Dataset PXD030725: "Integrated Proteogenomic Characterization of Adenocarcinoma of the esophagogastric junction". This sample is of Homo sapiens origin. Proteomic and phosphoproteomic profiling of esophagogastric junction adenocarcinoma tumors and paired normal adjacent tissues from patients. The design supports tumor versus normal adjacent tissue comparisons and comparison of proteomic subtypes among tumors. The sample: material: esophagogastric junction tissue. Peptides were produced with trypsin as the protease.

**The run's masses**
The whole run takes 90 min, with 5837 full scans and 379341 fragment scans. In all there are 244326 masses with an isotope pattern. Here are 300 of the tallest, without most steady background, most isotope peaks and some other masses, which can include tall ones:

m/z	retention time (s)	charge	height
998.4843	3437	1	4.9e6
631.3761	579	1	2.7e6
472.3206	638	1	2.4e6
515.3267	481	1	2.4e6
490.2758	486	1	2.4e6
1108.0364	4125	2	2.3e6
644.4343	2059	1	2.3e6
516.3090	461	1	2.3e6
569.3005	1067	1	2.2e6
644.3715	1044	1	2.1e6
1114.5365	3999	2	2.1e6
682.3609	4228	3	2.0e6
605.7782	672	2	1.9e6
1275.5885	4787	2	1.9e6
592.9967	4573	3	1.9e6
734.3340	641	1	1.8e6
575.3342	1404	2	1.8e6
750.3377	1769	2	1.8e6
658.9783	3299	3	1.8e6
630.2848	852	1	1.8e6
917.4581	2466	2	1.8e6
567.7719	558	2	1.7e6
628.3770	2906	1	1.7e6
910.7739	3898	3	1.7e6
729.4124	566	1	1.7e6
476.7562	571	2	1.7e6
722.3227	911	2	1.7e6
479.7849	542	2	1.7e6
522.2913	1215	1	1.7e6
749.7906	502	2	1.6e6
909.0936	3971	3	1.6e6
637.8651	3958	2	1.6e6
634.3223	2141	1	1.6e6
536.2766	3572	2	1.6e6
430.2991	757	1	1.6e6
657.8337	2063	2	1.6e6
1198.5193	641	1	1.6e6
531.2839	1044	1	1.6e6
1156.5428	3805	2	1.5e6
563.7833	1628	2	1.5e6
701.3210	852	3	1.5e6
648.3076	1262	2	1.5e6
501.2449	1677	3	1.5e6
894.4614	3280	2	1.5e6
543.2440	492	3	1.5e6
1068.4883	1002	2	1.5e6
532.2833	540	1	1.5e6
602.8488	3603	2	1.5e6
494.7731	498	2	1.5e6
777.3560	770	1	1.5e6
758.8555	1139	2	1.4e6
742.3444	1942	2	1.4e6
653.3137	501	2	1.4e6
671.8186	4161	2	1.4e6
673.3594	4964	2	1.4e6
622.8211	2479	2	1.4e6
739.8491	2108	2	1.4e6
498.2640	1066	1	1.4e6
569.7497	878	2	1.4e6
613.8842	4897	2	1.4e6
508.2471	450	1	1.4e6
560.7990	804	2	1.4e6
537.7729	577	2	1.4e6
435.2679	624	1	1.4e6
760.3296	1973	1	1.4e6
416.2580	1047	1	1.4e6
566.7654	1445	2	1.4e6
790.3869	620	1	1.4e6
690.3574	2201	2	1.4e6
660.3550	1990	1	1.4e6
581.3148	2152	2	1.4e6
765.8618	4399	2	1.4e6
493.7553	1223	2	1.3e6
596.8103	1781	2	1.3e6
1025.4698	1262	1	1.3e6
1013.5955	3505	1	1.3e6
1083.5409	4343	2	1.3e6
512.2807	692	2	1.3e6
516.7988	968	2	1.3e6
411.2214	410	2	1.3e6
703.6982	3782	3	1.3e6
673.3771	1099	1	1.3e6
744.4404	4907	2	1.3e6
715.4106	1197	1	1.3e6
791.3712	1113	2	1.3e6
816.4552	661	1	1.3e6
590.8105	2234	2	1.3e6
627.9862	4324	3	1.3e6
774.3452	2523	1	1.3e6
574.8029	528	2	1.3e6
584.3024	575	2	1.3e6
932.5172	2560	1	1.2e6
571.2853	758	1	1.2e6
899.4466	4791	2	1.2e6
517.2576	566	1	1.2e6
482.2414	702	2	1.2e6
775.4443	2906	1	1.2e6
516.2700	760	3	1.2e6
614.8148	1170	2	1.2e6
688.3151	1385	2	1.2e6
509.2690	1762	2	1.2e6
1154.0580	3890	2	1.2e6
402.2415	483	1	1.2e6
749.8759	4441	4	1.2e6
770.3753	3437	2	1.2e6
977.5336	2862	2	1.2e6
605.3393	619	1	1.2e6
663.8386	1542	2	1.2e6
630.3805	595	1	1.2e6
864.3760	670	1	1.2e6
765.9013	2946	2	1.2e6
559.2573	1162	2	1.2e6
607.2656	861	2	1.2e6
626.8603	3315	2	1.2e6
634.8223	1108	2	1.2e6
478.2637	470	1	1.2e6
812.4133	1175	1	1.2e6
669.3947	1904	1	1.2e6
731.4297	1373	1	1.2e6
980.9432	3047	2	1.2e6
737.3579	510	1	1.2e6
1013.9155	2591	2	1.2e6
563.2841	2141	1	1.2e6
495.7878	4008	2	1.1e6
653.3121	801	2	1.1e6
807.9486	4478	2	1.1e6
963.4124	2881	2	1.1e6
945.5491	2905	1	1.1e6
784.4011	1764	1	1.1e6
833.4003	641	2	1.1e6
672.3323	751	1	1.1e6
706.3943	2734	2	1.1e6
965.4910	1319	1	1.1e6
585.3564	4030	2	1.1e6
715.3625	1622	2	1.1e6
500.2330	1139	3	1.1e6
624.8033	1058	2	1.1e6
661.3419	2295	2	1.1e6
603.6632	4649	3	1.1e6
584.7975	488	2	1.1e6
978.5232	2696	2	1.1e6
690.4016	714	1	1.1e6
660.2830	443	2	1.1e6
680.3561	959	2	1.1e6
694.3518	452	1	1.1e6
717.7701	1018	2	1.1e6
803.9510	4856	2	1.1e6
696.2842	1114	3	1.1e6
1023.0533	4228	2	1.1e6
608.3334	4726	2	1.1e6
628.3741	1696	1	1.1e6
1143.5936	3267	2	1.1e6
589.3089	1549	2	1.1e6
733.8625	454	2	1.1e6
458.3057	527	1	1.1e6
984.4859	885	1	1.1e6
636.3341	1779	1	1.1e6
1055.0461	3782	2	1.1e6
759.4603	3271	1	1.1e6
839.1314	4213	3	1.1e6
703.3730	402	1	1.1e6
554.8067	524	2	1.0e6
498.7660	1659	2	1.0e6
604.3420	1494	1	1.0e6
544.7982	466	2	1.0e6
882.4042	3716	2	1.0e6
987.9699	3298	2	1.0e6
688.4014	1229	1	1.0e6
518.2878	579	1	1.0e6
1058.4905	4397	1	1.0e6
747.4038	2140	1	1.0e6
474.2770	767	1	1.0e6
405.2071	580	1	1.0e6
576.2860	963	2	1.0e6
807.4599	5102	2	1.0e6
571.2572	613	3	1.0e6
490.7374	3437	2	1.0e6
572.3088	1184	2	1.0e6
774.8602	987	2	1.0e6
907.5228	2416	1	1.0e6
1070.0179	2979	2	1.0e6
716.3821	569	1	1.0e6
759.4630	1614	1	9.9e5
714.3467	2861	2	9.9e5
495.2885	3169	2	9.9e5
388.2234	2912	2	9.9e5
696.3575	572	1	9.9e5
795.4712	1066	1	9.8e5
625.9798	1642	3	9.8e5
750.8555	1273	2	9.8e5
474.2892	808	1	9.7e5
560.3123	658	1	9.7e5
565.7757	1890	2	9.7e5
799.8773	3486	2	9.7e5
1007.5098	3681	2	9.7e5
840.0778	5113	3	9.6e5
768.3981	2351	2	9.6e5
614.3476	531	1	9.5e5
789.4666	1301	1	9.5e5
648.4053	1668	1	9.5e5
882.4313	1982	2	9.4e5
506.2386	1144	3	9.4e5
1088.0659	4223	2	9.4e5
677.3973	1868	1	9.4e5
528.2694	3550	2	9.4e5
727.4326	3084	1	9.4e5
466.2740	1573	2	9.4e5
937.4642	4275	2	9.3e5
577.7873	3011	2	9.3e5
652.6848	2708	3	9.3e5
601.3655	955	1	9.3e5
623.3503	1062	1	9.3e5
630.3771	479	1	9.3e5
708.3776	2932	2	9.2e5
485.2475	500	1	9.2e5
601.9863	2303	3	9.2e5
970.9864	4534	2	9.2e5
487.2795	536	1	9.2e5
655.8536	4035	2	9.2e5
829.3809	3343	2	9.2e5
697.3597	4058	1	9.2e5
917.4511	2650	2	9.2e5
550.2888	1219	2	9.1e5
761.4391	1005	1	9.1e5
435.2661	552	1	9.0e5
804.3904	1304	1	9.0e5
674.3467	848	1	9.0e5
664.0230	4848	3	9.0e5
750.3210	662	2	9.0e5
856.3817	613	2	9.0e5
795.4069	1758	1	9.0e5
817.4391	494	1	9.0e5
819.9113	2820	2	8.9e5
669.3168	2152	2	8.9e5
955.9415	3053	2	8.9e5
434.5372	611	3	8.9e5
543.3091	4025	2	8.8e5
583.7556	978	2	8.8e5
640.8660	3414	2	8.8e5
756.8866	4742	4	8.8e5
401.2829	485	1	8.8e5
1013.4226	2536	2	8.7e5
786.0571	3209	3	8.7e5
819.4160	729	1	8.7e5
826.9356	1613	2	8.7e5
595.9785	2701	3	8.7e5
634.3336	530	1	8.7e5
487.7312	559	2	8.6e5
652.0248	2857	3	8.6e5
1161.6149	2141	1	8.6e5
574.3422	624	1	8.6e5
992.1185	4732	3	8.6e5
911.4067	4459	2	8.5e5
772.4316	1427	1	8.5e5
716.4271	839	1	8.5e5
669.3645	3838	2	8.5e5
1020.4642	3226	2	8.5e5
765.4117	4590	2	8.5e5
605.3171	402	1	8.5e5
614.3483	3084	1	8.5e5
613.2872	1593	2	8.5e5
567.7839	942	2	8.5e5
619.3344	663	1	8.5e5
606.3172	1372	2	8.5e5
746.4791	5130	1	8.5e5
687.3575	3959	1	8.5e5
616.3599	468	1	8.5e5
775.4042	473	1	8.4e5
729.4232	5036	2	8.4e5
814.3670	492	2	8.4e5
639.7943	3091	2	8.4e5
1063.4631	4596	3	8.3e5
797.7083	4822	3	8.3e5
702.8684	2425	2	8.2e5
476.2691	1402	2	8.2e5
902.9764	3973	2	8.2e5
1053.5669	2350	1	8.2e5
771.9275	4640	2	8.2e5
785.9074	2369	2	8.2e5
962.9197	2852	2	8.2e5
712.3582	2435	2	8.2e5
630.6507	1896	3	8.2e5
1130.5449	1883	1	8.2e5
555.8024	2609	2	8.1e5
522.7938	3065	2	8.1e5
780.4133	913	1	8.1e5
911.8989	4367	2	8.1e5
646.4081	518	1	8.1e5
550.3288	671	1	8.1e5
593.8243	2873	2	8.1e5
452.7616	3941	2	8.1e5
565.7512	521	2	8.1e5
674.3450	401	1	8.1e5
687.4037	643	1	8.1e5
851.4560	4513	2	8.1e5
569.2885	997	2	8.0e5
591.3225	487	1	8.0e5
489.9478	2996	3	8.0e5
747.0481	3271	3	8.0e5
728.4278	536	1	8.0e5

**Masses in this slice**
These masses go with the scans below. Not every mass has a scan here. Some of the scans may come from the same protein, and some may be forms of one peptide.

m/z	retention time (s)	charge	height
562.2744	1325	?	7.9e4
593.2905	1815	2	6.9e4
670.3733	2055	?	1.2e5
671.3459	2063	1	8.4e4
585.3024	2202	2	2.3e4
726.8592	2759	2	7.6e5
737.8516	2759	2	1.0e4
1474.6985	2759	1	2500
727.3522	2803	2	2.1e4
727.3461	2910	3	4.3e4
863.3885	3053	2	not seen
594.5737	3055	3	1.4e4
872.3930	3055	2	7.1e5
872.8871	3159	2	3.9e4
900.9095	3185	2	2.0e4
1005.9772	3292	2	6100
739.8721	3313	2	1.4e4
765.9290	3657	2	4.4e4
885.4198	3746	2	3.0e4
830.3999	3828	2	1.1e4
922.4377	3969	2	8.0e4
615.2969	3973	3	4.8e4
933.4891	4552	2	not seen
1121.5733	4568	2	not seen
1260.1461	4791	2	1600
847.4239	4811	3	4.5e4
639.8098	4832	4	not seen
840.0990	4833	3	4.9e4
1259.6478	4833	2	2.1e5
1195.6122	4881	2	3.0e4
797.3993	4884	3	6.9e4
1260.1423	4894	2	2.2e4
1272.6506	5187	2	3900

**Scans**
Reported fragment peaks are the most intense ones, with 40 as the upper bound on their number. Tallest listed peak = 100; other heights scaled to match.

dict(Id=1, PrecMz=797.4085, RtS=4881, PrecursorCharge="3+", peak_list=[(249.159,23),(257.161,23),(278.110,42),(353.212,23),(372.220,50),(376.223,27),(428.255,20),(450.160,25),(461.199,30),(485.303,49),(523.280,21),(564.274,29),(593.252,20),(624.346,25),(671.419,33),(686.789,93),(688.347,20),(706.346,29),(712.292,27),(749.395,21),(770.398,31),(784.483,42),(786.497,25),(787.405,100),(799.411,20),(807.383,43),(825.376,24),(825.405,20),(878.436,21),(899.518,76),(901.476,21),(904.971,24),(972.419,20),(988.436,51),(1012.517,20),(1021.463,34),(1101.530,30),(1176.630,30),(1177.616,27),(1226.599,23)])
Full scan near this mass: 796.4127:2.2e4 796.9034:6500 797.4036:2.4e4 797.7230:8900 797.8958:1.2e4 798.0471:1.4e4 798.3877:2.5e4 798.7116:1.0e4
Likeliest peptide: LYVYNDGYLLNYDLSVLQKP - 99%
Identified fragments: y3 = 372.220, y4 = 485.303, y6 = 671.419, y7 = 784.483, y8 = 899.518, y10 = 1176.630, b3 = 376.223, b7 = 825.376, b8 = 988.436, b9 = 1101.530, y9-NH3²⁺ = 523.280, b7-H2O = 807.383, a2 = 249.159, internal-YNDG = 450.160

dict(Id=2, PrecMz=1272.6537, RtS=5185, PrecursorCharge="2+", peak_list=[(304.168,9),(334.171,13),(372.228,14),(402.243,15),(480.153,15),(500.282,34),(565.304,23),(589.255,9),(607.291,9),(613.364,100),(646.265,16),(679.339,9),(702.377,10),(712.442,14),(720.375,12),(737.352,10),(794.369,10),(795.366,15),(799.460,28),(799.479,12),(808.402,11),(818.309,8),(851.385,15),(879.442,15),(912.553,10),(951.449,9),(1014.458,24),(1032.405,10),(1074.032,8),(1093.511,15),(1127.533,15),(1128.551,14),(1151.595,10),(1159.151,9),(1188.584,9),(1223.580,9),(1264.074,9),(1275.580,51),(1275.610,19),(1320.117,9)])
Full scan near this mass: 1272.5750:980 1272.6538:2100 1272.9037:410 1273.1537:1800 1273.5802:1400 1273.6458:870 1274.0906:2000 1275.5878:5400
Likeliest peptide: (+26.02)-LYVYNDGYLLNYDLSVLQKPQ - 90%
Identified fragments: y3 = 372.228, y4 = 500.282, y5 = 613.364, y6 = 712.442, y7 = 799.460, y8 = 912.553, b3 = 402.243, b4 = 565.304, b5 = 679.339, b6 = 794.369, b7 = 851.385, b8 = 1014.458, b9 = 1127.533, b10-NH3 = 1223.580

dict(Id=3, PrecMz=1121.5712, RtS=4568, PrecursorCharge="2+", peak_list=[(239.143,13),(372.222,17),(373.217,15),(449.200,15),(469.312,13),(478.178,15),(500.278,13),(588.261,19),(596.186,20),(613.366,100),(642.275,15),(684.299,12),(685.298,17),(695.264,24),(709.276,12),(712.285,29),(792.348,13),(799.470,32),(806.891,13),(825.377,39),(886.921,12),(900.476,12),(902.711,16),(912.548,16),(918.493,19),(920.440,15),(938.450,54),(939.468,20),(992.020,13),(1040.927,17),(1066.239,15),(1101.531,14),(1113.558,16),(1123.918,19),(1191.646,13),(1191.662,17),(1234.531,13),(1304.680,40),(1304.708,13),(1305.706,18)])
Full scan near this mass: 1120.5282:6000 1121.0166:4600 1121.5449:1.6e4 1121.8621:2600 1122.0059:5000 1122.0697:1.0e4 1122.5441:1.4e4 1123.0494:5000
Compared with scan 2, this peptide measures about 302.16 Da lighter. Shared peaks include that scan's y3, y4, y5, y7 and y8. Shifted by that mass: that scan's b8 to 712.285 (b6 here), b9 to 825.377 (b7 here).
Likeliest peptide: VYNDGYLLNYDLSVLQKPQ - 90%
Identified fragments: y3 = 372.222, y4 = 500.278, y5 = 613.366, y7 = 799.470, y8 = 912.548, y11 = 1304.680, b6 = 712.285, b7 = 825.377, b8 = 938.450, b6-NH3 = 695.264, b8-H2O = 920.440, a6 = 684.299, internal-DGYL = 449.200, internal-VLQK = 469.312

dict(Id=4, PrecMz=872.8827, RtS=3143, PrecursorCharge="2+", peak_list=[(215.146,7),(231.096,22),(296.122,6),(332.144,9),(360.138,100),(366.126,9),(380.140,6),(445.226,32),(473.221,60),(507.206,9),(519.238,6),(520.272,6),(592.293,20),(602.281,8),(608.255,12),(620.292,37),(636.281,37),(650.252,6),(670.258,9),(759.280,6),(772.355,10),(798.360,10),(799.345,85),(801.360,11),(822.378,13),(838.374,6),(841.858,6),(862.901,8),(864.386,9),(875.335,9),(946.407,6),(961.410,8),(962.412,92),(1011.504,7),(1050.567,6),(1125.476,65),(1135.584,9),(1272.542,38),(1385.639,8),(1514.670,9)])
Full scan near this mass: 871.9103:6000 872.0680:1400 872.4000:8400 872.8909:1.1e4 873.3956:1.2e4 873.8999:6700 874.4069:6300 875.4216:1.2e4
Likeliest peptide: TEEIFYYYDTN(+0.98)TGK - 45%
Identified fragments: y6 = 636.281, y7 = 799.345, y8 = 962.412, y9 = 1125.476, y10 = 1272.542, y11 = 1385.639, y12 = 1514.670, b2 = 231.096, b3 = 360.138, b4 = 473.221, b5 = 620.292, b7 = 946.407, b5-H2O = 602.281, a3 = 332.144, a4 = 445.226, a5 = 592.293, precursor-NH3²⁺ = 864.386

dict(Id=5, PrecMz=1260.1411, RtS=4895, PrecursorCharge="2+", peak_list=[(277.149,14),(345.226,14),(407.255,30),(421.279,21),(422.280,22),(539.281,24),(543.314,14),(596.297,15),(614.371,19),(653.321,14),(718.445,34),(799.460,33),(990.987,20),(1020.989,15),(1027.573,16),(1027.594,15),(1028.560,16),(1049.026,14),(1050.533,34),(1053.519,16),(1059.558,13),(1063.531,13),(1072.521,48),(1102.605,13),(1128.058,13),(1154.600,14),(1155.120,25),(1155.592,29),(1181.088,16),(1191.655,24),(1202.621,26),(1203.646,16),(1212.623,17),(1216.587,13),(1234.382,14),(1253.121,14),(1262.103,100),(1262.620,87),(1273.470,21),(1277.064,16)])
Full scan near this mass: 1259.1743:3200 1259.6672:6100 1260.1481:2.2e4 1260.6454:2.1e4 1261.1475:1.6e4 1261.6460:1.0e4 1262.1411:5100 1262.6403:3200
Likeliest peptide: LYVYNDGYLLNYDLSVLQKPQ selected as M+1 - 25% or LYVYNDGYLLN(+0.98)YDLSVLQKPQ - 5%
Identified fragments under the best match: y7 = 799.460, y9 = 1027.573, b2 = 277.149, b4 = 539.281, b5 = 653.321, y18-NH3²⁺ = 1063.531

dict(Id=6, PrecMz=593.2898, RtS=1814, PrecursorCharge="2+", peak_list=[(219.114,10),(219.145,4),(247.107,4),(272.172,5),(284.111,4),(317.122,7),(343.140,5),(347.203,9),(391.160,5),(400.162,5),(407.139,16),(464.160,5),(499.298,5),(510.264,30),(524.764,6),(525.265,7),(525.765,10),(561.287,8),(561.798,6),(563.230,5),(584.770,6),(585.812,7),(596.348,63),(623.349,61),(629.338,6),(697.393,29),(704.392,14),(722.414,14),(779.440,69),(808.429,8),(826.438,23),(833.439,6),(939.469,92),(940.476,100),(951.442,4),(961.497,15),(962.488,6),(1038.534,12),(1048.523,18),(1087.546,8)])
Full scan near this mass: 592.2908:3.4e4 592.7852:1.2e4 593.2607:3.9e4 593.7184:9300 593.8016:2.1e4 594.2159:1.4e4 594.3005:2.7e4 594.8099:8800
Likeliest peptide: M(+15.99)VC(+57.02)GVLYATR - 99%
Identified fragments: y3 = 347.203, y4 = 510.264, y5 = 623.349, y6 = 722.414, y7 = 779.440, y8 = 939.469, y9 = 1038.534, b2 = 247.107, b3 = 407.139, b4 = 464.160, b5 = 563.230, b3-CH4SO = 343.140, b4-CH4SO = 400.162, a2 = 219.114, precursor-CH4SO²⁺ = 561.287, precursor-NH3²⁺ = 584.770, y8 13C = 940.476

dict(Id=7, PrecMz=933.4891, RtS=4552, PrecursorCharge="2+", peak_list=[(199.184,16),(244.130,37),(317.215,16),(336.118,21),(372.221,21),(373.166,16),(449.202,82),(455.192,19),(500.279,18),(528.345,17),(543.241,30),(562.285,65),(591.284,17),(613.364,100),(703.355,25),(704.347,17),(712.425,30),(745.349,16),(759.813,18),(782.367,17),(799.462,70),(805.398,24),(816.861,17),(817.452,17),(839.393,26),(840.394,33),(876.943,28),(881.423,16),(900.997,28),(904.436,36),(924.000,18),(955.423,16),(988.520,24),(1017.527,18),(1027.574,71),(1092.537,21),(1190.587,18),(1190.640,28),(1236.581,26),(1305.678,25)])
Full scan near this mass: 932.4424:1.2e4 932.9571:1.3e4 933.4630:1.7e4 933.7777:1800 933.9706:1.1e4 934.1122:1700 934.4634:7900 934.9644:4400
Against scan 3, the neutral mass is about 376.16 Da lighter. Shared peaks include that scan's y3, y4, y5 and y7. Moved by the same mass: scan 3's b6 to 336.118 (b3 here), b7 to 449.202 (b4 here), b8 to 562.285 (b5 here).
Likeliest peptide: DGYLLNYDLSVLQKPQ - 99%
Identified fragments: y2 = 244.130, y3 = 372.221, y4 = 500.279, y5 = 613.364, y6 = 712.425, y7 = 799.462, y9 = 1027.574, y10 = 1190.640, b3 = 336.118, b4 = 449.202, b5 = 562.285, b7 = 839.393, b11-NH3 = 1236.581

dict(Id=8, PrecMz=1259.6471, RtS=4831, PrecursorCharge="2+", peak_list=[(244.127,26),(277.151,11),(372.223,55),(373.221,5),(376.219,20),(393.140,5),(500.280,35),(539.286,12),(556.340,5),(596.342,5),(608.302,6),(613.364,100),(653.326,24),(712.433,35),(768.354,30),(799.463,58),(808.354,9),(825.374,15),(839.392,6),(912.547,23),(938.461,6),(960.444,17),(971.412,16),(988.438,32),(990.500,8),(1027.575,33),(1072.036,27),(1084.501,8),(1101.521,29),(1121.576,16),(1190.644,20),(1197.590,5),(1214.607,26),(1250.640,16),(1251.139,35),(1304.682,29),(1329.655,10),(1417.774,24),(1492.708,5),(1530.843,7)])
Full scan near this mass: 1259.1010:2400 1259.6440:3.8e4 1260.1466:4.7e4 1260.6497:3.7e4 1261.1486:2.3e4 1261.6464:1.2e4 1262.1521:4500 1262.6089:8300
Relative to scan 2, the neutral mass is about 26.01 Da lighter. Shared peaks include that scan's y3, y4, y5, y6, y7 and y8. Moved by the same mass: scan 2's b4 to 539.286, b5 to 653.326, b6 to 768.354, b7 to 825.374, b8 to 988.438.
Likeliest peptide: LYVYNDGYLLNYDLSVLQKPQ - 99%
Identified fragments: y2 = 244.127, y3 = 372.223, y4 = 500.280, y5 = 613.364, y6 = 712.433, y7 = 799.463, y8 = 912.547, y9 = 1027.575, y10 = 1190.644, y11 = 1304.682, y12 = 1417.774, y13 = 1530.843, y17²⁺ = 990.500, y18²⁺ = 1072.036, y19²⁺ = 1121.576, b2 = 277.151, b3 = 376.219, b4 = 539.286, b5 = 653.326, b6 = 768.354, b7 = 825.374, b8 = 988.438, b9 = 1101.521, b10 = 1214.607, y5-NH3 = 596.342, b7-NH3 = 808.354, b8-NH3 = 971.412, b9-NH3 = 1084.501, b10-NH3 = 1197.590, a8 = 960.444, precursor-H2O²⁺ = 1250.640, precursor-NH3²⁺ = 1251.139, internal-YND = 393.140

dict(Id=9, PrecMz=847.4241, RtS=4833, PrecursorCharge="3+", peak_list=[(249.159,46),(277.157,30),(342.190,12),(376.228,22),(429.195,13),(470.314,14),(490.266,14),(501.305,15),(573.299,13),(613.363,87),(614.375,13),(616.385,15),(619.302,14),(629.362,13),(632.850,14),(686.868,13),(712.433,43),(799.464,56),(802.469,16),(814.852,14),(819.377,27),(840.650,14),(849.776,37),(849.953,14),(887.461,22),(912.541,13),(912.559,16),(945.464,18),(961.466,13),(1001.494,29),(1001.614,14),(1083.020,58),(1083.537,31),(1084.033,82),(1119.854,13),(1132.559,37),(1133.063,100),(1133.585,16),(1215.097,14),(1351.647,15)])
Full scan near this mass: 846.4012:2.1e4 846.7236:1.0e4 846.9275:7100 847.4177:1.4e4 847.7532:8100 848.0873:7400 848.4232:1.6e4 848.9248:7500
Likeliest peptide: LYVYNDGYLLNYDLSVLQKPQ plus a sodium ion in place of a proton (+21.982 Da), site not determined - 40%
Identified fragments: y5 = 613.363, y6 = 712.433, y7 = 799.464, y8 = 912.559, y17²⁺ = 1001.494, y18²⁺ = 1083.020, y19²⁺ = 1132.559, b2 = 277.157, b3 = 376.228, a2 = 249.159

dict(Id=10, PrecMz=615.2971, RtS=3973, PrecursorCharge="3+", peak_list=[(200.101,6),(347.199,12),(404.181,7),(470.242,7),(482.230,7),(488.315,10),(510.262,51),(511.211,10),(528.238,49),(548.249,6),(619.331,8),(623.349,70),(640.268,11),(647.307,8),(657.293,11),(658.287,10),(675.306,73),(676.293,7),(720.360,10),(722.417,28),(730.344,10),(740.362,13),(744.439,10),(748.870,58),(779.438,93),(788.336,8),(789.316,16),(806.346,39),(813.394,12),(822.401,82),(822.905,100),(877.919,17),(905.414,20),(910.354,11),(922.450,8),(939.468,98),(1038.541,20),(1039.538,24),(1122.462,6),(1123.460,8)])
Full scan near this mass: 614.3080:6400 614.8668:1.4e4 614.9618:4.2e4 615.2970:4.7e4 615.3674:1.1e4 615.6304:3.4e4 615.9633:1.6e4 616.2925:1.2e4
Compared with scan 6, this peptide measures about 658.30 Da heavier. Recurring here: scan 6's y3, y4, y5, y6, y7, y8 and y9. Shifted by that mass: scan 6's b2 to 905.414 (b9 here), b4 to 1122.462 (b11 here).
Likeliest peptide: PSASNAFMVC(+57.02)GVLYATR - 99%
Identified fragments: y3 = 347.199, y4 = 510.262, y5 = 623.349, y6 = 722.417, y7 = 779.438, y8 = 939.468, y8²⁺ = 470.242, y9 = 1038.541, b6 = 528.238, b7 = 675.306, b8 = 806.346, b9 = 905.414, b11 = 1122.462, y8-NH3 = 922.450, b6-NH3 = 511.211, b7-H2O = 657.293, b7-NH3 = 658.287, b8-H2O = 788.336, b8-NH3 = 789.316, a7 = 647.307, y9 13C = 1039.538, b11 13C = 1123.460

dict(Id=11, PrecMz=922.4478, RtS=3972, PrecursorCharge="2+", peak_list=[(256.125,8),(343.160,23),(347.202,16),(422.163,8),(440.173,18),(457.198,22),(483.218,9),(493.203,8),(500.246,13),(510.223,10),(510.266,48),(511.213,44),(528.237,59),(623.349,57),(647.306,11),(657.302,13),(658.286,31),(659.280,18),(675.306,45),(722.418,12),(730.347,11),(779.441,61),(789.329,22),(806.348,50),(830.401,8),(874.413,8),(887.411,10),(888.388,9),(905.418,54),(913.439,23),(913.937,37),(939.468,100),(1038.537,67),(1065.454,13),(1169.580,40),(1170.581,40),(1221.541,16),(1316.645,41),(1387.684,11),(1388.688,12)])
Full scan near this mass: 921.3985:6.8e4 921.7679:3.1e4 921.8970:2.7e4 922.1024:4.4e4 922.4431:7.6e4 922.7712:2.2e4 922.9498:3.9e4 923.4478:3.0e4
The same neutral mass as scan 10, at another charge and at about the same time. Shared peaks include that scan's b9, y3, y4, y5, y6, y7, y8 and y9.
Likeliest peptide: PSASNAFMVC(+57.02)GVLYATR - 99%
Identified fragments: y3 = 347.202, y4 = 510.266, y5 = 623.349, y6 = 722.418, y7 = 779.441, y8 = 939.468, y9 = 1038.537, y10 = 1169.580, y11 = 1316.645, y12 = 1387.684, y15²⁺ = 830.401, b3 = 256.125, b4 = 343.160, b5 = 457.198, b6 = 528.237, b7 = 675.306, b8 = 806.348, b9 = 905.418, b10 = 1065.454, b12 = 1221.541, b5-NH3 = 440.173, b6-H2O = 510.223, b6-NH3 = 511.213, b7-H2O = 657.302, b7-NH3 = 658.286, b8-NH3 = 789.329, b9-H2O = 887.411, b9-NH3 = 888.388, a6 = 500.246, precursor-H2O²⁺ = 913.439, precursor-NH3²⁺ = 913.937, y10 13C = 1170.581, y12 13C = 1388.688

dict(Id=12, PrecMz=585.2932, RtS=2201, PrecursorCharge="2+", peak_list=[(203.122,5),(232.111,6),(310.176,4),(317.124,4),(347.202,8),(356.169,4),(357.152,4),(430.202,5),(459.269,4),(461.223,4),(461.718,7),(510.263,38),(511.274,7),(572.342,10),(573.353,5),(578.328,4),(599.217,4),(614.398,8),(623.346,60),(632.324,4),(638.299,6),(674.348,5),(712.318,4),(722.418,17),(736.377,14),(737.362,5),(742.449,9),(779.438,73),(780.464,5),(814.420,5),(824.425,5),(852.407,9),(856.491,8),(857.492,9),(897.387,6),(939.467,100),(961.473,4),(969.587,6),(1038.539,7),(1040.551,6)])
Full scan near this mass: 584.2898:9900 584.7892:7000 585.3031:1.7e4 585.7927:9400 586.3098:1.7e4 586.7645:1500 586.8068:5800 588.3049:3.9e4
Relative to scan 6, the neutral mass is about 15.99 Da lighter. The peaks in common include that scan's y3, y4, y5, y6, y7, y8 and y9.
Likeliest peptide: MVC(+57.02)GVLYATR - 99%
Identified fragments: y3 = 347.202, y4 = 510.263, y5 = 623.346, y6 = 722.418, y7 = 779.438, y8 = 939.467, y9 = 1038.539, y8-H2O²⁺ = 461.223, y8-NH3²⁺ = 461.718, a2 = 203.122, internal-VC(+57.02)G = 317.124

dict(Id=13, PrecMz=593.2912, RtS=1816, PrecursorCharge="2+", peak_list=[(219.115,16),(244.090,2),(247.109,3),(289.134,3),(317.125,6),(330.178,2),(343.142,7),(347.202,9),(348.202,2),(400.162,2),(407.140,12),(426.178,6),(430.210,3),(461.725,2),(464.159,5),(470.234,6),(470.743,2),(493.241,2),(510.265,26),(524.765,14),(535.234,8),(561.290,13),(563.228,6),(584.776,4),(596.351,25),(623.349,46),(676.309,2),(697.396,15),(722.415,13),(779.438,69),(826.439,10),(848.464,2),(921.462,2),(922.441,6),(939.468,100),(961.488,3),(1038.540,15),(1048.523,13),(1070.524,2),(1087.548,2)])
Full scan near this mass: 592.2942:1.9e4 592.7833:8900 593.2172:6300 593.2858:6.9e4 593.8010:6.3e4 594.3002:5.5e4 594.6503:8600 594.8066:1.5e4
Same precursor as scan 6 and at about the same time. The peaks in common include scan 6's b5, y3, y4, y5, y6, y7, y8 and y9.
Likeliest peptide: M(+15.99)VC(+57.02)GVLYATR - 99%
Identified fragments: y3 = 347.202, y4 = 510.265, y5 = 623.349, y6 = 722.415, y7 = 779.438, y8 = 939.468, y8²⁺ = 470.234, y9 = 1038.540, b2 = 247.109, b3 = 407.140, b4 = 464.159, b5 = 563.228, b6 = 676.309, y3-NH3 = 330.178, y4-NH3 = 493.241, y8-H2O = 921.462, y8-NH3 = 922.441, y8-NH3²⁺ = 461.725, b3-CH4SO = 343.142, b4-CH4SO = 400.162, a2 = 219.115, a5 = 535.234, precursor-CH4SO²⁺ = 561.290, precursor-NH3²⁺ = 584.776, internal-VC(+57.02)G = 317.125, internal-C(+57.02)GVL = 430.210

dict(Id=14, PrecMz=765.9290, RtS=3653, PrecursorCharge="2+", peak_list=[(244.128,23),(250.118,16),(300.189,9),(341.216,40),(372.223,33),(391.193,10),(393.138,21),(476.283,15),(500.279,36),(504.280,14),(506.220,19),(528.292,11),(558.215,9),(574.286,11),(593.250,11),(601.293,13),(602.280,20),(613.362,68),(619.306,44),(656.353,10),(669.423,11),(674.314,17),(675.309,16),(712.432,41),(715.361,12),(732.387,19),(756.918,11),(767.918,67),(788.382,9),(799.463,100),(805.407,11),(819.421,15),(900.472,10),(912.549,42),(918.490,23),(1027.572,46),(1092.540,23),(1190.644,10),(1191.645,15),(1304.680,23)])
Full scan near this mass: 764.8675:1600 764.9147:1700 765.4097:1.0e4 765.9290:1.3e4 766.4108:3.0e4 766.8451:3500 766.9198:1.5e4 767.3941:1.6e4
Against scan 7, this peptide measures about 335.12 Da lighter. The peaks in common include that scan's y2, y3, y4, y5, y6, y7, y9 and y10. Moved by the same mass: scan 7's b7 to 504.280 (b4 here).
Likeliest peptide: LLNYDLSVLQKPQ - 99%
Identified fragments: y2 = 244.128, y3 = 372.223, y4 = 500.279, y5 = 613.362, y6 = 712.432, y7 = 799.463, y8 = 912.549, y9 = 1027.572, y10 = 1190.644, y11 = 1304.680, b3 = 341.216, b4 = 504.280, b5 = 619.306, b6 = 732.387, b7 = 819.421, b8 = 918.490, b5-H2O = 601.293, b5-NH3 = 602.280, b6-NH3 = 715.361, b8-H2O = 900.472, a4 = 476.283, precursor-H2O²⁺ = 756.918, internal-LSV = 300.189, internal-LNY = 391.193, internal-NYD = 393.138, internal-LNYD = 506.220

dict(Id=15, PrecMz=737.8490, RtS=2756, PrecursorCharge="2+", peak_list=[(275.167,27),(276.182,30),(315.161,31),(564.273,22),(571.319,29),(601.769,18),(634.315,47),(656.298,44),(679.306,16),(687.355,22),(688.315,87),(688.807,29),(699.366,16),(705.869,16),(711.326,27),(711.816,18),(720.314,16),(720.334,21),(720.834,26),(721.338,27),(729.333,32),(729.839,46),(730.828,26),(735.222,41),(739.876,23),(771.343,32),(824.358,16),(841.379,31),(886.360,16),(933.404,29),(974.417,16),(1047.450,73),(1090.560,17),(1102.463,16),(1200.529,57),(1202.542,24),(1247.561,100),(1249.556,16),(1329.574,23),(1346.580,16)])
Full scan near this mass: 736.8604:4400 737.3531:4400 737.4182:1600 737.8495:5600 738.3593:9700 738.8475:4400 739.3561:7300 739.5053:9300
Likeliest peptide: VQSINYNPFDQK with a sodium ion in place of a proton (+21.982 Da) (unlocalised) - 90%
Identified fragments: y2 = 275.167, y5 = 656.298, y7 = 933.404, y8 = 1047.450, y10 = 1247.561, y11²⁺ = 688.315, b3 = 315.161, b10 = 1200.529, y11-H2O²⁺ = 679.306, precursor-NH3²⁺ = 729.333, precursor-NH3²⁺ 13C = 729.839

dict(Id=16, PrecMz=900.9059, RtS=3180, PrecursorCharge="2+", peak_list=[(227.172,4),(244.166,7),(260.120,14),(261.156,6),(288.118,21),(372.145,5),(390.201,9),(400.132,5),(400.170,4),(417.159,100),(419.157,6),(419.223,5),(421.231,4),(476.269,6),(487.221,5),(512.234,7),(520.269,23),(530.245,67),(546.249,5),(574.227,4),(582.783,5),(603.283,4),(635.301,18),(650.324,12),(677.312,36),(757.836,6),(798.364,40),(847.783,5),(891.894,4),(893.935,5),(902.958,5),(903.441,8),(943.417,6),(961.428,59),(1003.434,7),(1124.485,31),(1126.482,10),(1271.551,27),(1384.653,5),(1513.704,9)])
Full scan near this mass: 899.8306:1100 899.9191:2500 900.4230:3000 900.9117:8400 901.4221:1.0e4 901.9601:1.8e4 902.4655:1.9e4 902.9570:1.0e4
Likeliest peptide: (+57.02)-TEEIFYYYDTNTGK - 75%
Identified fragments: y4 = 419.223, y5 = 520.269, y6 = 635.301, y7 = 798.364, y8 = 961.428, y9 = 1124.485, y10 = 1271.551, y11 = 1384.653, y12 = 1513.704, b2 = 288.118, b3 = 417.159, b4 = 530.245, b5 = 677.312, b7 = 1003.434, y8-H2O = 943.417, b4-H2O = 512.234, a2 = 260.120, precursor-H2O²⁺ = 891.894, internal-EIF = 390.201

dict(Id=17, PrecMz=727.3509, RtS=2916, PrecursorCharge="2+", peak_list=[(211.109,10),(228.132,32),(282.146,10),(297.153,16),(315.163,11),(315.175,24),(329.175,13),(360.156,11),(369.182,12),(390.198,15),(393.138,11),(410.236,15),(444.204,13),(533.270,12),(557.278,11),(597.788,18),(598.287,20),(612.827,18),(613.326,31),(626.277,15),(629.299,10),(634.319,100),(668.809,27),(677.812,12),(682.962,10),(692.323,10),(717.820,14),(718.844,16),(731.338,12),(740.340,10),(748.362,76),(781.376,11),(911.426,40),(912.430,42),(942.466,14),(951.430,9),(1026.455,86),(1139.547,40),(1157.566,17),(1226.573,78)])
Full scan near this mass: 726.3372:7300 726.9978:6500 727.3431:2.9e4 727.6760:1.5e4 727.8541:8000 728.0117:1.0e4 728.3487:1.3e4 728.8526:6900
Relative to scan 15, the neutral mass is about 21.00 Da lighter. The peaks in common include scan 15's b3. Moved by the same mass, divided by the ion's charge: scan 15's y8 to 1026.455, y10 to 1226.573, y11²⁺ to 677.812.
Likeliest peptide: VQSIN(+0.98)YNPFDQK - 99%
Identified fragments: y3 = 390.198, y5 = 634.319, y6 = 748.362, y7 = 911.426, y8 = 1026.455, y9 = 1139.547, y10 = 1226.573, y11²⁺ = 677.812, b2 = 228.132, b3 = 315.163, y6-NH3 = 731.338, y11-H2O²⁺ = 668.809, b2-NH3 = 211.109, b3-H2O = 297.153, b4-H2O = 410.236, precursor-NH3²⁺ = 718.844, internal-PFD = 360.156, internal-N(+0.98)YN = 393.138, y7 13C = 912.430

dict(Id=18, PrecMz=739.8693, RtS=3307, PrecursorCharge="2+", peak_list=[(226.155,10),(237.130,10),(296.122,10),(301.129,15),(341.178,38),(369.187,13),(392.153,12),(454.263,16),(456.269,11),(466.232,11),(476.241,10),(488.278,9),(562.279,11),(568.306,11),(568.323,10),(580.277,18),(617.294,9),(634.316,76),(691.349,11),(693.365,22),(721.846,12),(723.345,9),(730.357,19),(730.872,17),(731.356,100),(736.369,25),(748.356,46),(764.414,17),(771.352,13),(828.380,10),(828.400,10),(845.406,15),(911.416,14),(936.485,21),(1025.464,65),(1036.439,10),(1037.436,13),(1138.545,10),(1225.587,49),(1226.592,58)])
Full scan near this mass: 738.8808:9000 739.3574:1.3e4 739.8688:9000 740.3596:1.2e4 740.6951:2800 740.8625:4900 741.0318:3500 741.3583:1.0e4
Compared with scan 17, the neutral mass is about 25.04 Da heavier. Shared peaks include scan 17's y5, y6 and y7.
Likeliest peptide: (+26.02)-VQSINYNPFDQK - 90%
Identified fragments: y5 = 634.316, y6 = 748.356, y7 = 911.416, y8 = 1025.464, y9 = 1138.545, y10 = 1225.587, b3 = 341.178, b4 = 454.263, b5 = 568.306, b7 = 845.406, y5-NH3 = 617.294, y6-H2O = 730.357, b7-NH3 = 828.380, a2 = 226.155, precursor-NH3²⁺ = 731.356, internal-NYN = 392.153, y10 13C = 1226.592

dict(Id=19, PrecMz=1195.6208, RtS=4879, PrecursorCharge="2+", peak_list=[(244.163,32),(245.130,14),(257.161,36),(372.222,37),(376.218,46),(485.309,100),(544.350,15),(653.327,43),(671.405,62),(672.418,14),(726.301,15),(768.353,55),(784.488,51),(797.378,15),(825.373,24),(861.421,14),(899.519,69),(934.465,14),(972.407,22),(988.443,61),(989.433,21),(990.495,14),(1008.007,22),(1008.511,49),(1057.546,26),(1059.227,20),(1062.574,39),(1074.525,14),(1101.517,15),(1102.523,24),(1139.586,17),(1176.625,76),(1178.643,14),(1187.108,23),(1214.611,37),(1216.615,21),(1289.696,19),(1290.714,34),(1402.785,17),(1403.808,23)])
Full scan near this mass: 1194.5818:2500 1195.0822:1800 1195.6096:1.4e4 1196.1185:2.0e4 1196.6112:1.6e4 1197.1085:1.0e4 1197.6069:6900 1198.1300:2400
Same neutral mass as scan 1, in a different charge state and at about the same time. The peaks in common include that scan's b8, b9, y3, y4, y6, y7, y8 and y10.
Likeliest peptide: LYVYNDGYLLNYDLSVLQKP - 99%
Identified fragments: y2 = 244.163, y3 = 372.222, y4 = 485.309, y6 = 671.405, y7 = 784.488, y8 = 899.519, y9 = 1062.574, y10 = 1176.625, y11 = 1289.696, y12 = 1402.785, y17²⁺ = 1008.007, y18²⁺ = 1057.546, b3 = 376.218, b5 = 653.327, b6 = 768.353, b7 = 825.373, b8 = 988.443, b9 = 1101.517, b10 = 1214.611, a7 = 797.378, precursor-NH3²⁺ = 1187.108, internal-QK = 257.161, y17²⁺ 13C = 1008.511

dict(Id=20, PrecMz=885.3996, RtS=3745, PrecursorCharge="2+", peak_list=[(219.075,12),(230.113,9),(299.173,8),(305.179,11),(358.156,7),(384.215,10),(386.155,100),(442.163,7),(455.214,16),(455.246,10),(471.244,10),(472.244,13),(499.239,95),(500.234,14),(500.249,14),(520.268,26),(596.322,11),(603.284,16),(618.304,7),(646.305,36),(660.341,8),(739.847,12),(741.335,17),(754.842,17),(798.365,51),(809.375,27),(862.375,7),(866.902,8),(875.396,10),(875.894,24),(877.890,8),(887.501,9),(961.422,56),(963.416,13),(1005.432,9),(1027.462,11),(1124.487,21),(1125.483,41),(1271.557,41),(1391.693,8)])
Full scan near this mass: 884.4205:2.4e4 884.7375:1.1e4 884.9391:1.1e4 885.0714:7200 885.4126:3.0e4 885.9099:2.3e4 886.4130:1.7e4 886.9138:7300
Likeliest peptide: (+26.02)-TEEIFYYYDTNTGK - 90%
Identified fragments: y3 = 305.179, y5 = 520.268, y7 = 798.365, y8 = 961.422, y9 = 1124.487, y10 = 1271.557, b3 = 386.155, b4 = 499.239, b5 = 646.305, b6 = 809.375, a3 = 358.156, a4 = 471.244, internal-YYD = 442.163

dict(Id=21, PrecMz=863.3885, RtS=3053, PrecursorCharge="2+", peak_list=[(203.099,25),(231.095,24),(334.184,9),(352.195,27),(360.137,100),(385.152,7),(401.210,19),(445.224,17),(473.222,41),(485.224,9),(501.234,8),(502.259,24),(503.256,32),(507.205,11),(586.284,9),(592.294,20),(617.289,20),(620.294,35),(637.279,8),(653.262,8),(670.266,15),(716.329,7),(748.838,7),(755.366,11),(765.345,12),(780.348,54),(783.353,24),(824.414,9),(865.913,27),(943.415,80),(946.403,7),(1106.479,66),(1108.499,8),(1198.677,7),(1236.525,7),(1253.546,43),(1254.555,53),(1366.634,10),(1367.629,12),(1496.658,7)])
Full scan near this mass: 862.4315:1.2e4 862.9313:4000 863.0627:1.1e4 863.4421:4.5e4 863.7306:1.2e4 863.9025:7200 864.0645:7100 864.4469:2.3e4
Likeliest peptide: TEEIFYYYDTNT(-18.01)GK - 80% or TEEIFYYYDT(-18.01)NTGK - 10%
The doubt is over which residue is modified.
Identified fragments under the best match: y4 = 401.210, y5 = 502.259, y6 = 617.289, y7 = 780.348, y8 = 943.415, y9 = 1106.479, y10 = 1253.546, y11 = 1366.634, b2 = 231.095, b3 = 360.137, b4 = 473.222, b5 = 620.294, b6 = 783.353, b7 = 946.403, y10-NH3 = 1236.525, b6-H2O = 765.345, a2 = 203.099, a4 = 445.224, a5 = 592.294, y10 13C = 1254.555, y11 13C = 1367.629

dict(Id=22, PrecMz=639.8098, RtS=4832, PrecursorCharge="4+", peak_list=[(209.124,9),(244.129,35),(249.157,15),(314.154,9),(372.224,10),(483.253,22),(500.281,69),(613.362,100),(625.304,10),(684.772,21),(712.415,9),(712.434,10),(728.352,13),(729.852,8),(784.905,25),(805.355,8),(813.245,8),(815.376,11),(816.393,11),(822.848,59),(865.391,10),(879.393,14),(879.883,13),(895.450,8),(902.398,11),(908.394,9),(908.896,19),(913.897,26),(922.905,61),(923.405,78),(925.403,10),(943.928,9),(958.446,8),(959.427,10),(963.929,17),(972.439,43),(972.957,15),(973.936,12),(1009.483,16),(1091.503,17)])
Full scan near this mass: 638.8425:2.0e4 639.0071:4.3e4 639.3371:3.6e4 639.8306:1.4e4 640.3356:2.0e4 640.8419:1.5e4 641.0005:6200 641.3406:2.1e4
Likeliest peptide: LYVYNDGYLLNYDLSVLQKPQ plus a calcium ion in place of two protons (+37.947 Da), site not determined - 40%
Identified fragments: y2 = 244.129, y3 = 372.224, y4 = 500.281, y5 = 613.362, y6 = 712.434, y12²⁺ = 728.352, y13²⁺ = 784.905, y17²⁺ = 1009.483, y4-NH3 = 483.253, a2 = 249.157

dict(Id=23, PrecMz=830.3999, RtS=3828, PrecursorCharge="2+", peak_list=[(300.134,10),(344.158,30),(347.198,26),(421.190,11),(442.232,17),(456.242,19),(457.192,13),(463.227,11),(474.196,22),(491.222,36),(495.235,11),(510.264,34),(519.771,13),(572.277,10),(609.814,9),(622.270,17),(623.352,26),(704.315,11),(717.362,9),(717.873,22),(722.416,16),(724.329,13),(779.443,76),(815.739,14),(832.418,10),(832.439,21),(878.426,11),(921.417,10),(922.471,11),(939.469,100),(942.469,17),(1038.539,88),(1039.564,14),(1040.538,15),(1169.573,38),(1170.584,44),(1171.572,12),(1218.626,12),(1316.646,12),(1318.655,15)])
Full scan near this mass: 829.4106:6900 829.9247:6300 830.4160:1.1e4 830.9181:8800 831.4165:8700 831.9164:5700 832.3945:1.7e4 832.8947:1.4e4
Against scan 10, this peptide measures about 184.08 Da lighter. Recurring here: scan 10's y3, y4, y5, y6, y7, y8 and y9. Shifted by that mass: scan 10's b6 to 344.158 (b4 here), b7 to 491.222 (b5 here), b8 to 622.270 (b6 here).
Likeliest peptide: ASNAFMVC(+57.02)GVLYATR - 99%
Identified fragments: y3 = 347.198, y4 = 510.264, y5 = 623.352, y6 = 722.416, y7 = 779.443, y8 = 939.469, y9 = 1038.539, y9²⁺ = 519.771, y10 = 1169.573, y11 = 1316.646, b4 = 344.158, b5 = 491.222, b6 = 622.270, b5-NH3 = 474.196, b7-NH3 = 704.315, a5 = 463.227, y10 13C = 1170.584

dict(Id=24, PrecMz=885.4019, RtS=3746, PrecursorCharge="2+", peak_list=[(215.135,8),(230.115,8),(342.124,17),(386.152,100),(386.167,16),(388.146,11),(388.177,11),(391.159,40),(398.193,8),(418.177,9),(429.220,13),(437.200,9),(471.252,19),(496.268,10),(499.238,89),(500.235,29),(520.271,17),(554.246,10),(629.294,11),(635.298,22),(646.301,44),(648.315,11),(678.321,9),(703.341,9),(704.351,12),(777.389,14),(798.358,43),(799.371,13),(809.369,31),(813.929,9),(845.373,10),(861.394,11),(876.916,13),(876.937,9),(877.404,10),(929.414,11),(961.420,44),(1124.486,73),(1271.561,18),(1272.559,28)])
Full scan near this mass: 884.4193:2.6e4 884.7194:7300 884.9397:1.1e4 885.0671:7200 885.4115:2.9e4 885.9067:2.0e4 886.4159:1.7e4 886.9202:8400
Same precursor as scan 20 and at about the same time. Recurring here: that scan's b4, b5, b6, y5, y7, y8, y9 and y10.
Likeliest peptide: (+26.02)-TEEIFYYYDTNTGK - 90%
Identified fragments: y5 = 520.271, y6 = 635.298, y7 = 798.358, y8 = 961.420, y9 = 1124.486, y10 = 1271.561, b3 = 386.152, b4 = 499.238, b5 = 646.301, b6 = 809.369, y10 13C = 1272.559

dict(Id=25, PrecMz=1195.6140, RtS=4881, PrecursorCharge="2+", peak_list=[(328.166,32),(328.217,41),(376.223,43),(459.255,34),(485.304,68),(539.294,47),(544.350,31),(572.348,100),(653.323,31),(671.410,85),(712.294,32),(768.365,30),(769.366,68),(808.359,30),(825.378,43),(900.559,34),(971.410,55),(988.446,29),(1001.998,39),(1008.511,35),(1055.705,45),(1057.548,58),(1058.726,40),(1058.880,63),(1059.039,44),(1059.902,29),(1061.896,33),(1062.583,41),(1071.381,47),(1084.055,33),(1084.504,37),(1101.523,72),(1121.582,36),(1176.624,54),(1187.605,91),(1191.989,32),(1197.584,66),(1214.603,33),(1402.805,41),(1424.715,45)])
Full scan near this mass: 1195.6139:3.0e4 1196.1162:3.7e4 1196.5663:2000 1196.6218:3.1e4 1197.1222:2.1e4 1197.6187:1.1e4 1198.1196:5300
The same neutral mass as scan 1, in a different charge state and at about the same time. Shared peaks include that scan's b3, b7, b8, b9, y4, y6 and y10.
Likeliest peptide: LYVYNDGYLLNYDLSVLQKP - 99%
Identified fragments: y4 = 485.304, y6 = 671.410, y9 = 1062.583, y10 = 1176.624, y12 = 1402.805, y18²⁺ = 1057.548, b3 = 376.223, b4 = 539.294, b5 = 653.323, b6 = 768.365, b7 = 825.378, b8 = 988.446, b9 = 1101.523, b10 = 1214.603, b7-NH3 = 808.359, b8-NH3 = 971.410, b9-NH3 = 1084.504, b10-NH3 = 1197.584

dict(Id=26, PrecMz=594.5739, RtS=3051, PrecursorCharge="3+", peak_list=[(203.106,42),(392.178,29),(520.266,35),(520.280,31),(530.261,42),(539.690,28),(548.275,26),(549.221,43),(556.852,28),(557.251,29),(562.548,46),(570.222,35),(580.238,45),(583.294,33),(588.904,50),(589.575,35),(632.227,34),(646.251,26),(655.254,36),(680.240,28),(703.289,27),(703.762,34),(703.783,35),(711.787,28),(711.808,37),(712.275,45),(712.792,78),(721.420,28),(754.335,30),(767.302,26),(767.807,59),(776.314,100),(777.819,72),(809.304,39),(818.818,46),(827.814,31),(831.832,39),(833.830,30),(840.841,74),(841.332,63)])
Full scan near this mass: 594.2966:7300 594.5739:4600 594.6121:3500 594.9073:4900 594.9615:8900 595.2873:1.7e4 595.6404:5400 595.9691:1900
Likeliest peptide: TEEIFYYYDTNTGK, carrying a calcium ion in place of two protons (+37.947 Da) at an undetermined site - 30%
Identified fragments: y5 = 520.266, y10²⁺ = 655.254, y11²⁺ = 711.808, y12²⁺ = 776.314, y13²⁺ = 840.841, y10-H2O²⁺ = 646.251, y11-NH3²⁺ = 703.289, y12-H2O²⁺ = 767.302, y12-NH3²⁺ = 767.807, y13-H2O²⁺ = 831.832, a2 = 203.106, precursor-NH3³⁺ = 588.904

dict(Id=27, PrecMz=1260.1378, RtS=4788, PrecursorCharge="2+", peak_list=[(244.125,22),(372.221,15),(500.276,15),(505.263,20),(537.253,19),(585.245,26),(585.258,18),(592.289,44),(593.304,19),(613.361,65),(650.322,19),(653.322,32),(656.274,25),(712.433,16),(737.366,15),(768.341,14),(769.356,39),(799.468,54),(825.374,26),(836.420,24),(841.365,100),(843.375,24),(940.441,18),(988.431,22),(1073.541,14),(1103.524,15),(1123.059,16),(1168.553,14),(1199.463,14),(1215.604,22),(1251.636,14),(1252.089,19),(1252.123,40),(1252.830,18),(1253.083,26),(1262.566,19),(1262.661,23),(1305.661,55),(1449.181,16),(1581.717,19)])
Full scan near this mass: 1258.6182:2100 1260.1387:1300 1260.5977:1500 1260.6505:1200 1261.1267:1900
Relative to scan 8, the neutral mass is about 0.98 Da heavier. The peaks in common include scan 8's b7, b8, y2, y3, y4, y5, y6 and y7. Shifted by that mass: that scan's y11 to 1305.661.
Likeliest peptide: LYVYNDGYLLN(+0.98)YDLSVLQKPQ - 90%
Identified fragments: y2 = 244.125, y3 = 372.221, y4 = 500.276, y5 = 613.361, y6 = 712.433, y7 = 799.468, y11 = 1305.661, b5 = 653.322, b6 = 768.341, b7 = 825.374, b8 = 988.431, precursor-NH3²⁺ = 1251.636, internal-YLLN(+0.98) = 505.263

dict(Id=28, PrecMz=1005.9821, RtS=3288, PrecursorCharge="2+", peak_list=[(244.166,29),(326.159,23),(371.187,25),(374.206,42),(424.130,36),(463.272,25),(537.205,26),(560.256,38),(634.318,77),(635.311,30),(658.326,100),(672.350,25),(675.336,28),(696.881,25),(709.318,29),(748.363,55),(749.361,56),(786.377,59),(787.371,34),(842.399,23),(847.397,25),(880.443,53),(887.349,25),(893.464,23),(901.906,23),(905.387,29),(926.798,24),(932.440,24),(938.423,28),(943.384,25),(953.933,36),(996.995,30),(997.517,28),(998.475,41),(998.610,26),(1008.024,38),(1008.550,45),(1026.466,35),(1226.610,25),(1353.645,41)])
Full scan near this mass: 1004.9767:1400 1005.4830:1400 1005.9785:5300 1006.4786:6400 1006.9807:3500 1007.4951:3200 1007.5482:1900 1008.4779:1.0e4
Likeliest peptide: unassigned

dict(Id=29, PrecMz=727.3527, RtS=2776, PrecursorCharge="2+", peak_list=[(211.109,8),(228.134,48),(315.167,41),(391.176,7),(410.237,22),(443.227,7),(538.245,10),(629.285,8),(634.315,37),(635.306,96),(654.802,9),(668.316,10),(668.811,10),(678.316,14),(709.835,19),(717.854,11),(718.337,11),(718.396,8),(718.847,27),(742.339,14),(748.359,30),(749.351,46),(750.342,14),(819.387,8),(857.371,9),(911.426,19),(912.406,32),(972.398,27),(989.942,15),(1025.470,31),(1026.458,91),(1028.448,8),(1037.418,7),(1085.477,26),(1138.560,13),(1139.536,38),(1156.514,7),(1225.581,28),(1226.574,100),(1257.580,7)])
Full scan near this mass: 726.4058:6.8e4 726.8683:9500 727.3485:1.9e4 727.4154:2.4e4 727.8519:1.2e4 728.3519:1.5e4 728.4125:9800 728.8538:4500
Same precursor as scan 17, but 2 min earlier. A modification may sit on another residue here, which would move the fragments between the two sites. The peaks in common include that scan's b2, b3, y8, y9 and y10.
Likeliest peptide: VQSINYNPFDQ(+0.98)K - 70% or VQSIN(+0.98)YNPFDQK - 10% or VQSINYN(+0.98)PFDQK - 10%
The doubt is over which residue is modified.
Identified fragments under the best match: y3 = 391.176, y4 = 538.245, y5 = 635.306, y6 = 749.351, y7 = 912.406, y8 = 1026.458, y9 = 1139.536, y10 = 1226.574, b2 = 228.134, b3 = 315.167, b7 = 819.387, y11-H2O²⁺ = 668.811, b2-NH3 = 211.109, b4-H2O = 410.237, precursor-H2O²⁺ = 718.337, precursor-NH3²⁺ = 718.847, internal-QSIN = 443.227

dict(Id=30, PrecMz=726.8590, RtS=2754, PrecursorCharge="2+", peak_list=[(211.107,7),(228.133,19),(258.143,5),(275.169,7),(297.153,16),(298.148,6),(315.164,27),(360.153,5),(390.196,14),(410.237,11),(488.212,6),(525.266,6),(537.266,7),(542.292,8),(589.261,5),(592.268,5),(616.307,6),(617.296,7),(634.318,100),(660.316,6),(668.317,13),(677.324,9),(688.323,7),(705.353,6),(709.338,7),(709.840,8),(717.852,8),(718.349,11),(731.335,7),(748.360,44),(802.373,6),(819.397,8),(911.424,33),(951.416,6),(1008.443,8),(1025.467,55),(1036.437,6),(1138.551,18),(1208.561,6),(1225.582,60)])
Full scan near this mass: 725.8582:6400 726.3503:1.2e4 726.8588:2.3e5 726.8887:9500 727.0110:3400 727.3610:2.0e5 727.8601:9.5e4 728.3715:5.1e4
Compared with scan 17, the neutral mass is about 0.98 Da lighter. The peaks in common include scan 17's b2, b3, y3, y5, y6 and y7. Moved by the same mass, divided by the ion's charge: scan 17's y8 to 1025.467, y9 to 1138.551, y10 to 1225.582, y11²⁺ to 677.324.
Likeliest peptide: VQSINYNPFDQK - 99%
Identified fragments: y2 = 275.169, y3 = 390.196, y4 = 537.266, y5 = 634.318, y6 = 748.360, y7 = 911.424, y8 = 1025.467, y9 = 1138.551, y10 = 1225.582, y11²⁺ = 677.324, b2 = 228.133, b3 = 315.164, b5 = 542.292, b6 = 705.353, b7 = 819.397, y2-NH3 = 258.143, y5-H2O = 616.307, y5-NH3 = 617.296, y6-NH3 = 731.335, y8-NH3 = 1008.443, y10-NH3 = 1208.561, y11-H2O²⁺ = 668.317, b2-NH3 = 211.107, b3-H2O = 297.153, b4-H2O = 410.237, b5-NH3 = 525.266, b6-NH3 = 688.323, b7-NH3 = 802.373, precursor-H2O²⁺ = 717.852, precursor-NH3²⁺ = 718.349, internal-PFD = 360.153, internal-PFDQ = 488.212

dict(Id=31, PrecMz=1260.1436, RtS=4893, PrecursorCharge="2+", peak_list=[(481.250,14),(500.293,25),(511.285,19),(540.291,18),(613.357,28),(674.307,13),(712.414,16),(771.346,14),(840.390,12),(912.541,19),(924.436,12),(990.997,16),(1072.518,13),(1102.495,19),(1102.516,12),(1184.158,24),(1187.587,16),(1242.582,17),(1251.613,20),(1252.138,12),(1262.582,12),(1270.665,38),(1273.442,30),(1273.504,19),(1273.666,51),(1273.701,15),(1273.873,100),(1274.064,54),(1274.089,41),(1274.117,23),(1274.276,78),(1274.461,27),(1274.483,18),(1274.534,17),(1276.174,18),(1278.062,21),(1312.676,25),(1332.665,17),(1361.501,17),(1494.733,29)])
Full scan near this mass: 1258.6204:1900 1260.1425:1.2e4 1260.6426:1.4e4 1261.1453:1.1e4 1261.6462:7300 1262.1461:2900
Relative to scan 8, the neutral mass is about 0.99 Da heavier. Shared peaks include scan 8's y5 and y8. Moved by the same mass, divided by the ion's charge: that scan's b9 to 1102.516, y17²⁺ to 990.997, y18²⁺ to 1072.518.
Likeliest peptide: LYVYN(+0.98)DGYLLNYDLSVLQKPQ - 60%
Identified fragments: y5 = 613.357, y6 = 712.414, y8 = 912.541, y17²⁺ = 990.997, y18²⁺ = 1072.518, b9 = 1102.516, precursor-NH3²⁺ = 1251.613

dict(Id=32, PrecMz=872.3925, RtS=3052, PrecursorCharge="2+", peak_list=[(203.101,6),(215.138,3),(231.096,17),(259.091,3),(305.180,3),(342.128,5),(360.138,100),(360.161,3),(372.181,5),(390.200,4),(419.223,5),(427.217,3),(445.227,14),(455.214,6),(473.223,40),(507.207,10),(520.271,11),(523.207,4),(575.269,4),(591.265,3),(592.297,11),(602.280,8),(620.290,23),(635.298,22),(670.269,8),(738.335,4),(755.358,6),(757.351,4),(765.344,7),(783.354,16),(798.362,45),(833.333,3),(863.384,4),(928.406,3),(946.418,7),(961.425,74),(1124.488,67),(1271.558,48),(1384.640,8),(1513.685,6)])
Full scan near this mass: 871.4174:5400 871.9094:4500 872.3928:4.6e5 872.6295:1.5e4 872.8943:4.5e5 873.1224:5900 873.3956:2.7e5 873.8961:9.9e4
Relative to scan 20, the neutral mass is about 26.01 Da lighter. Recurring here: scan 20's y3, y5, y7, y8, y9 and y10. Moved by the same mass: that scan's b3 to 360.138, b4 to 473.223, b5 to 620.290, b6 to 783.354.
Likeliest peptide: TEEIFYYYDTNTGK - 99%
Identified fragments: y3 = 305.180, y4 = 419.223, y5 = 520.271, y6 = 635.298, y7 = 798.362, y8 = 961.425, y9 = 1124.488, y10 = 1271.558, y11 = 1384.640, y12 = 1513.685, y12²⁺ = 757.351, b2 = 231.096, b3 = 360.138, b4 = 473.223, b5 = 620.290, b6 = 783.354, b7 = 946.418, b3-H2O = 342.128, b4-H2O = 455.214, b5-H2O = 602.280, b6-H2O = 765.344, b7-H2O = 928.406, a2 = 203.101, a4 = 445.227, a5 = 592.297, a6 = 755.358, precursor-H2O²⁺ = 863.384, internal-EE = 259.091, internal-EIF = 390.200

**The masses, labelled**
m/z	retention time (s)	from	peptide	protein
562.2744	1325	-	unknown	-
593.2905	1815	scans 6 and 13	M(+15.99)VC(+57.02)GVLYATR	OLFM4
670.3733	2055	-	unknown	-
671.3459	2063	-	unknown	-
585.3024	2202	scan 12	MVC(+57.02)GVLYATR	OLFM4
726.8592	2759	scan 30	VQSINYNPFDQK	OLFM4
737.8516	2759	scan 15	VQSINYNPFDQK + a sodium ion in place of a proton (+21.982 Da) (site open)	OLFM4
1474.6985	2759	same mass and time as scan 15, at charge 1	VQSINYNPFDQK with a sodium ion in place of a proton (+21.982 Da) (unlocalised)	OLFM4
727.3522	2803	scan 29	VQSINYNPFDQ(+0.98)K (site uncertain)	OLFM4
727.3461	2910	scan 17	VQSIN(+0.98)YNPFDQK	OLFM4
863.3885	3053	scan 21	TEEIFYYYDTNT(-18.01)GK (site uncertain)	OLFM4
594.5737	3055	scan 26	TEEIFYYYDTNTGK with a calcium ion in place of two protons (+37.947 Da) (unlocalised) (only a guess)	OLFM4, if the peptide is right
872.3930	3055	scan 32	TEEIFYYYDTNTGK	OLFM4
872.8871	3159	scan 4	TEEIFYYYDTN(+0.98)TGK (only a guess)	OLFM4, if the peptide is right
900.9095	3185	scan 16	(+57.02)-TEEIFYYYDTNTGK (uncertain)	OLFM4, if the peptide is right
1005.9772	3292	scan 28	unknown	-
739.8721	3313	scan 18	(+26.02)-VQSINYNPFDQK	OLFM4
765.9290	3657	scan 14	LLNYDLSVLQKPQ	OLFM4
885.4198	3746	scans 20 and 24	(+26.02)-TEEIFYYYDTNTGK	OLFM4
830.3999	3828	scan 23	ASNAFMVC(+57.02)GVLYATR	OLFM4
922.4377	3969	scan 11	PSASNAFMVC(+57.02)GVLYATR	OLFM4
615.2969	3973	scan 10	PSASNAFMVC(+57.02)GVLYATR	OLFM4
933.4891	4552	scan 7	DGYLLNYDLSVLQKPQ	OLFM4
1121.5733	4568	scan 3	VYNDGYLLNYDLSVLQKPQ	OLFM4
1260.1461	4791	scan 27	LYVYNDGYLLN(+0.98)YDLSVLQKPQ	OLFM4
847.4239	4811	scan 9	LYVYNDGYLLNYDLSVLQKPQ with a sodium ion in place of a proton (+21.982 Da) (unlocalised) (only a guess)	OLFM4, if the peptide is right
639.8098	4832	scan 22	LYVYNDGYLLNYDLSVLQKPQ and a calcium ion in place of two protons (+37.947 Da), position not fixed by the fragments (only a guess)	OLFM4, if the peptide is right
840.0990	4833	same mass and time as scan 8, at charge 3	LYVYNDGYLLNYDLSVLQKPQ	OLFM4
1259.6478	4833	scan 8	LYVYNDGYLLNYDLSVLQKPQ	OLFM4
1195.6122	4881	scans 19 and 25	LYVYNDGYLLNYDLSVLQKP	OLFM4
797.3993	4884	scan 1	LYVYNDGYLLNYDLSVLQKP	OLFM4
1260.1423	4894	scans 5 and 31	LYVYN(+0.98)DGYLLNYDLSVLQKPQ (uncertain)	OLFM4, if the peptide is right
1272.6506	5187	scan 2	(+26.02)-LYVYNDGYLLNYDLSVLQKPQ	OLFM4

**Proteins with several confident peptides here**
- Scans 1, 2, 3, 6, 7, 8, 10, 11, 12, 13, 14, 15, 17, 18, 19, 20, 21, 23, 24, 25, 27, 29, 30 and 32: 10 peptides of Olfactomedin-4 (OLFM4, Q6UX06). These scans cover residues 428-444, 450-463 and 478-510 of its 510 residues. Scans 4, 5, 9, 16, 22, 26 and 31 may belong here too.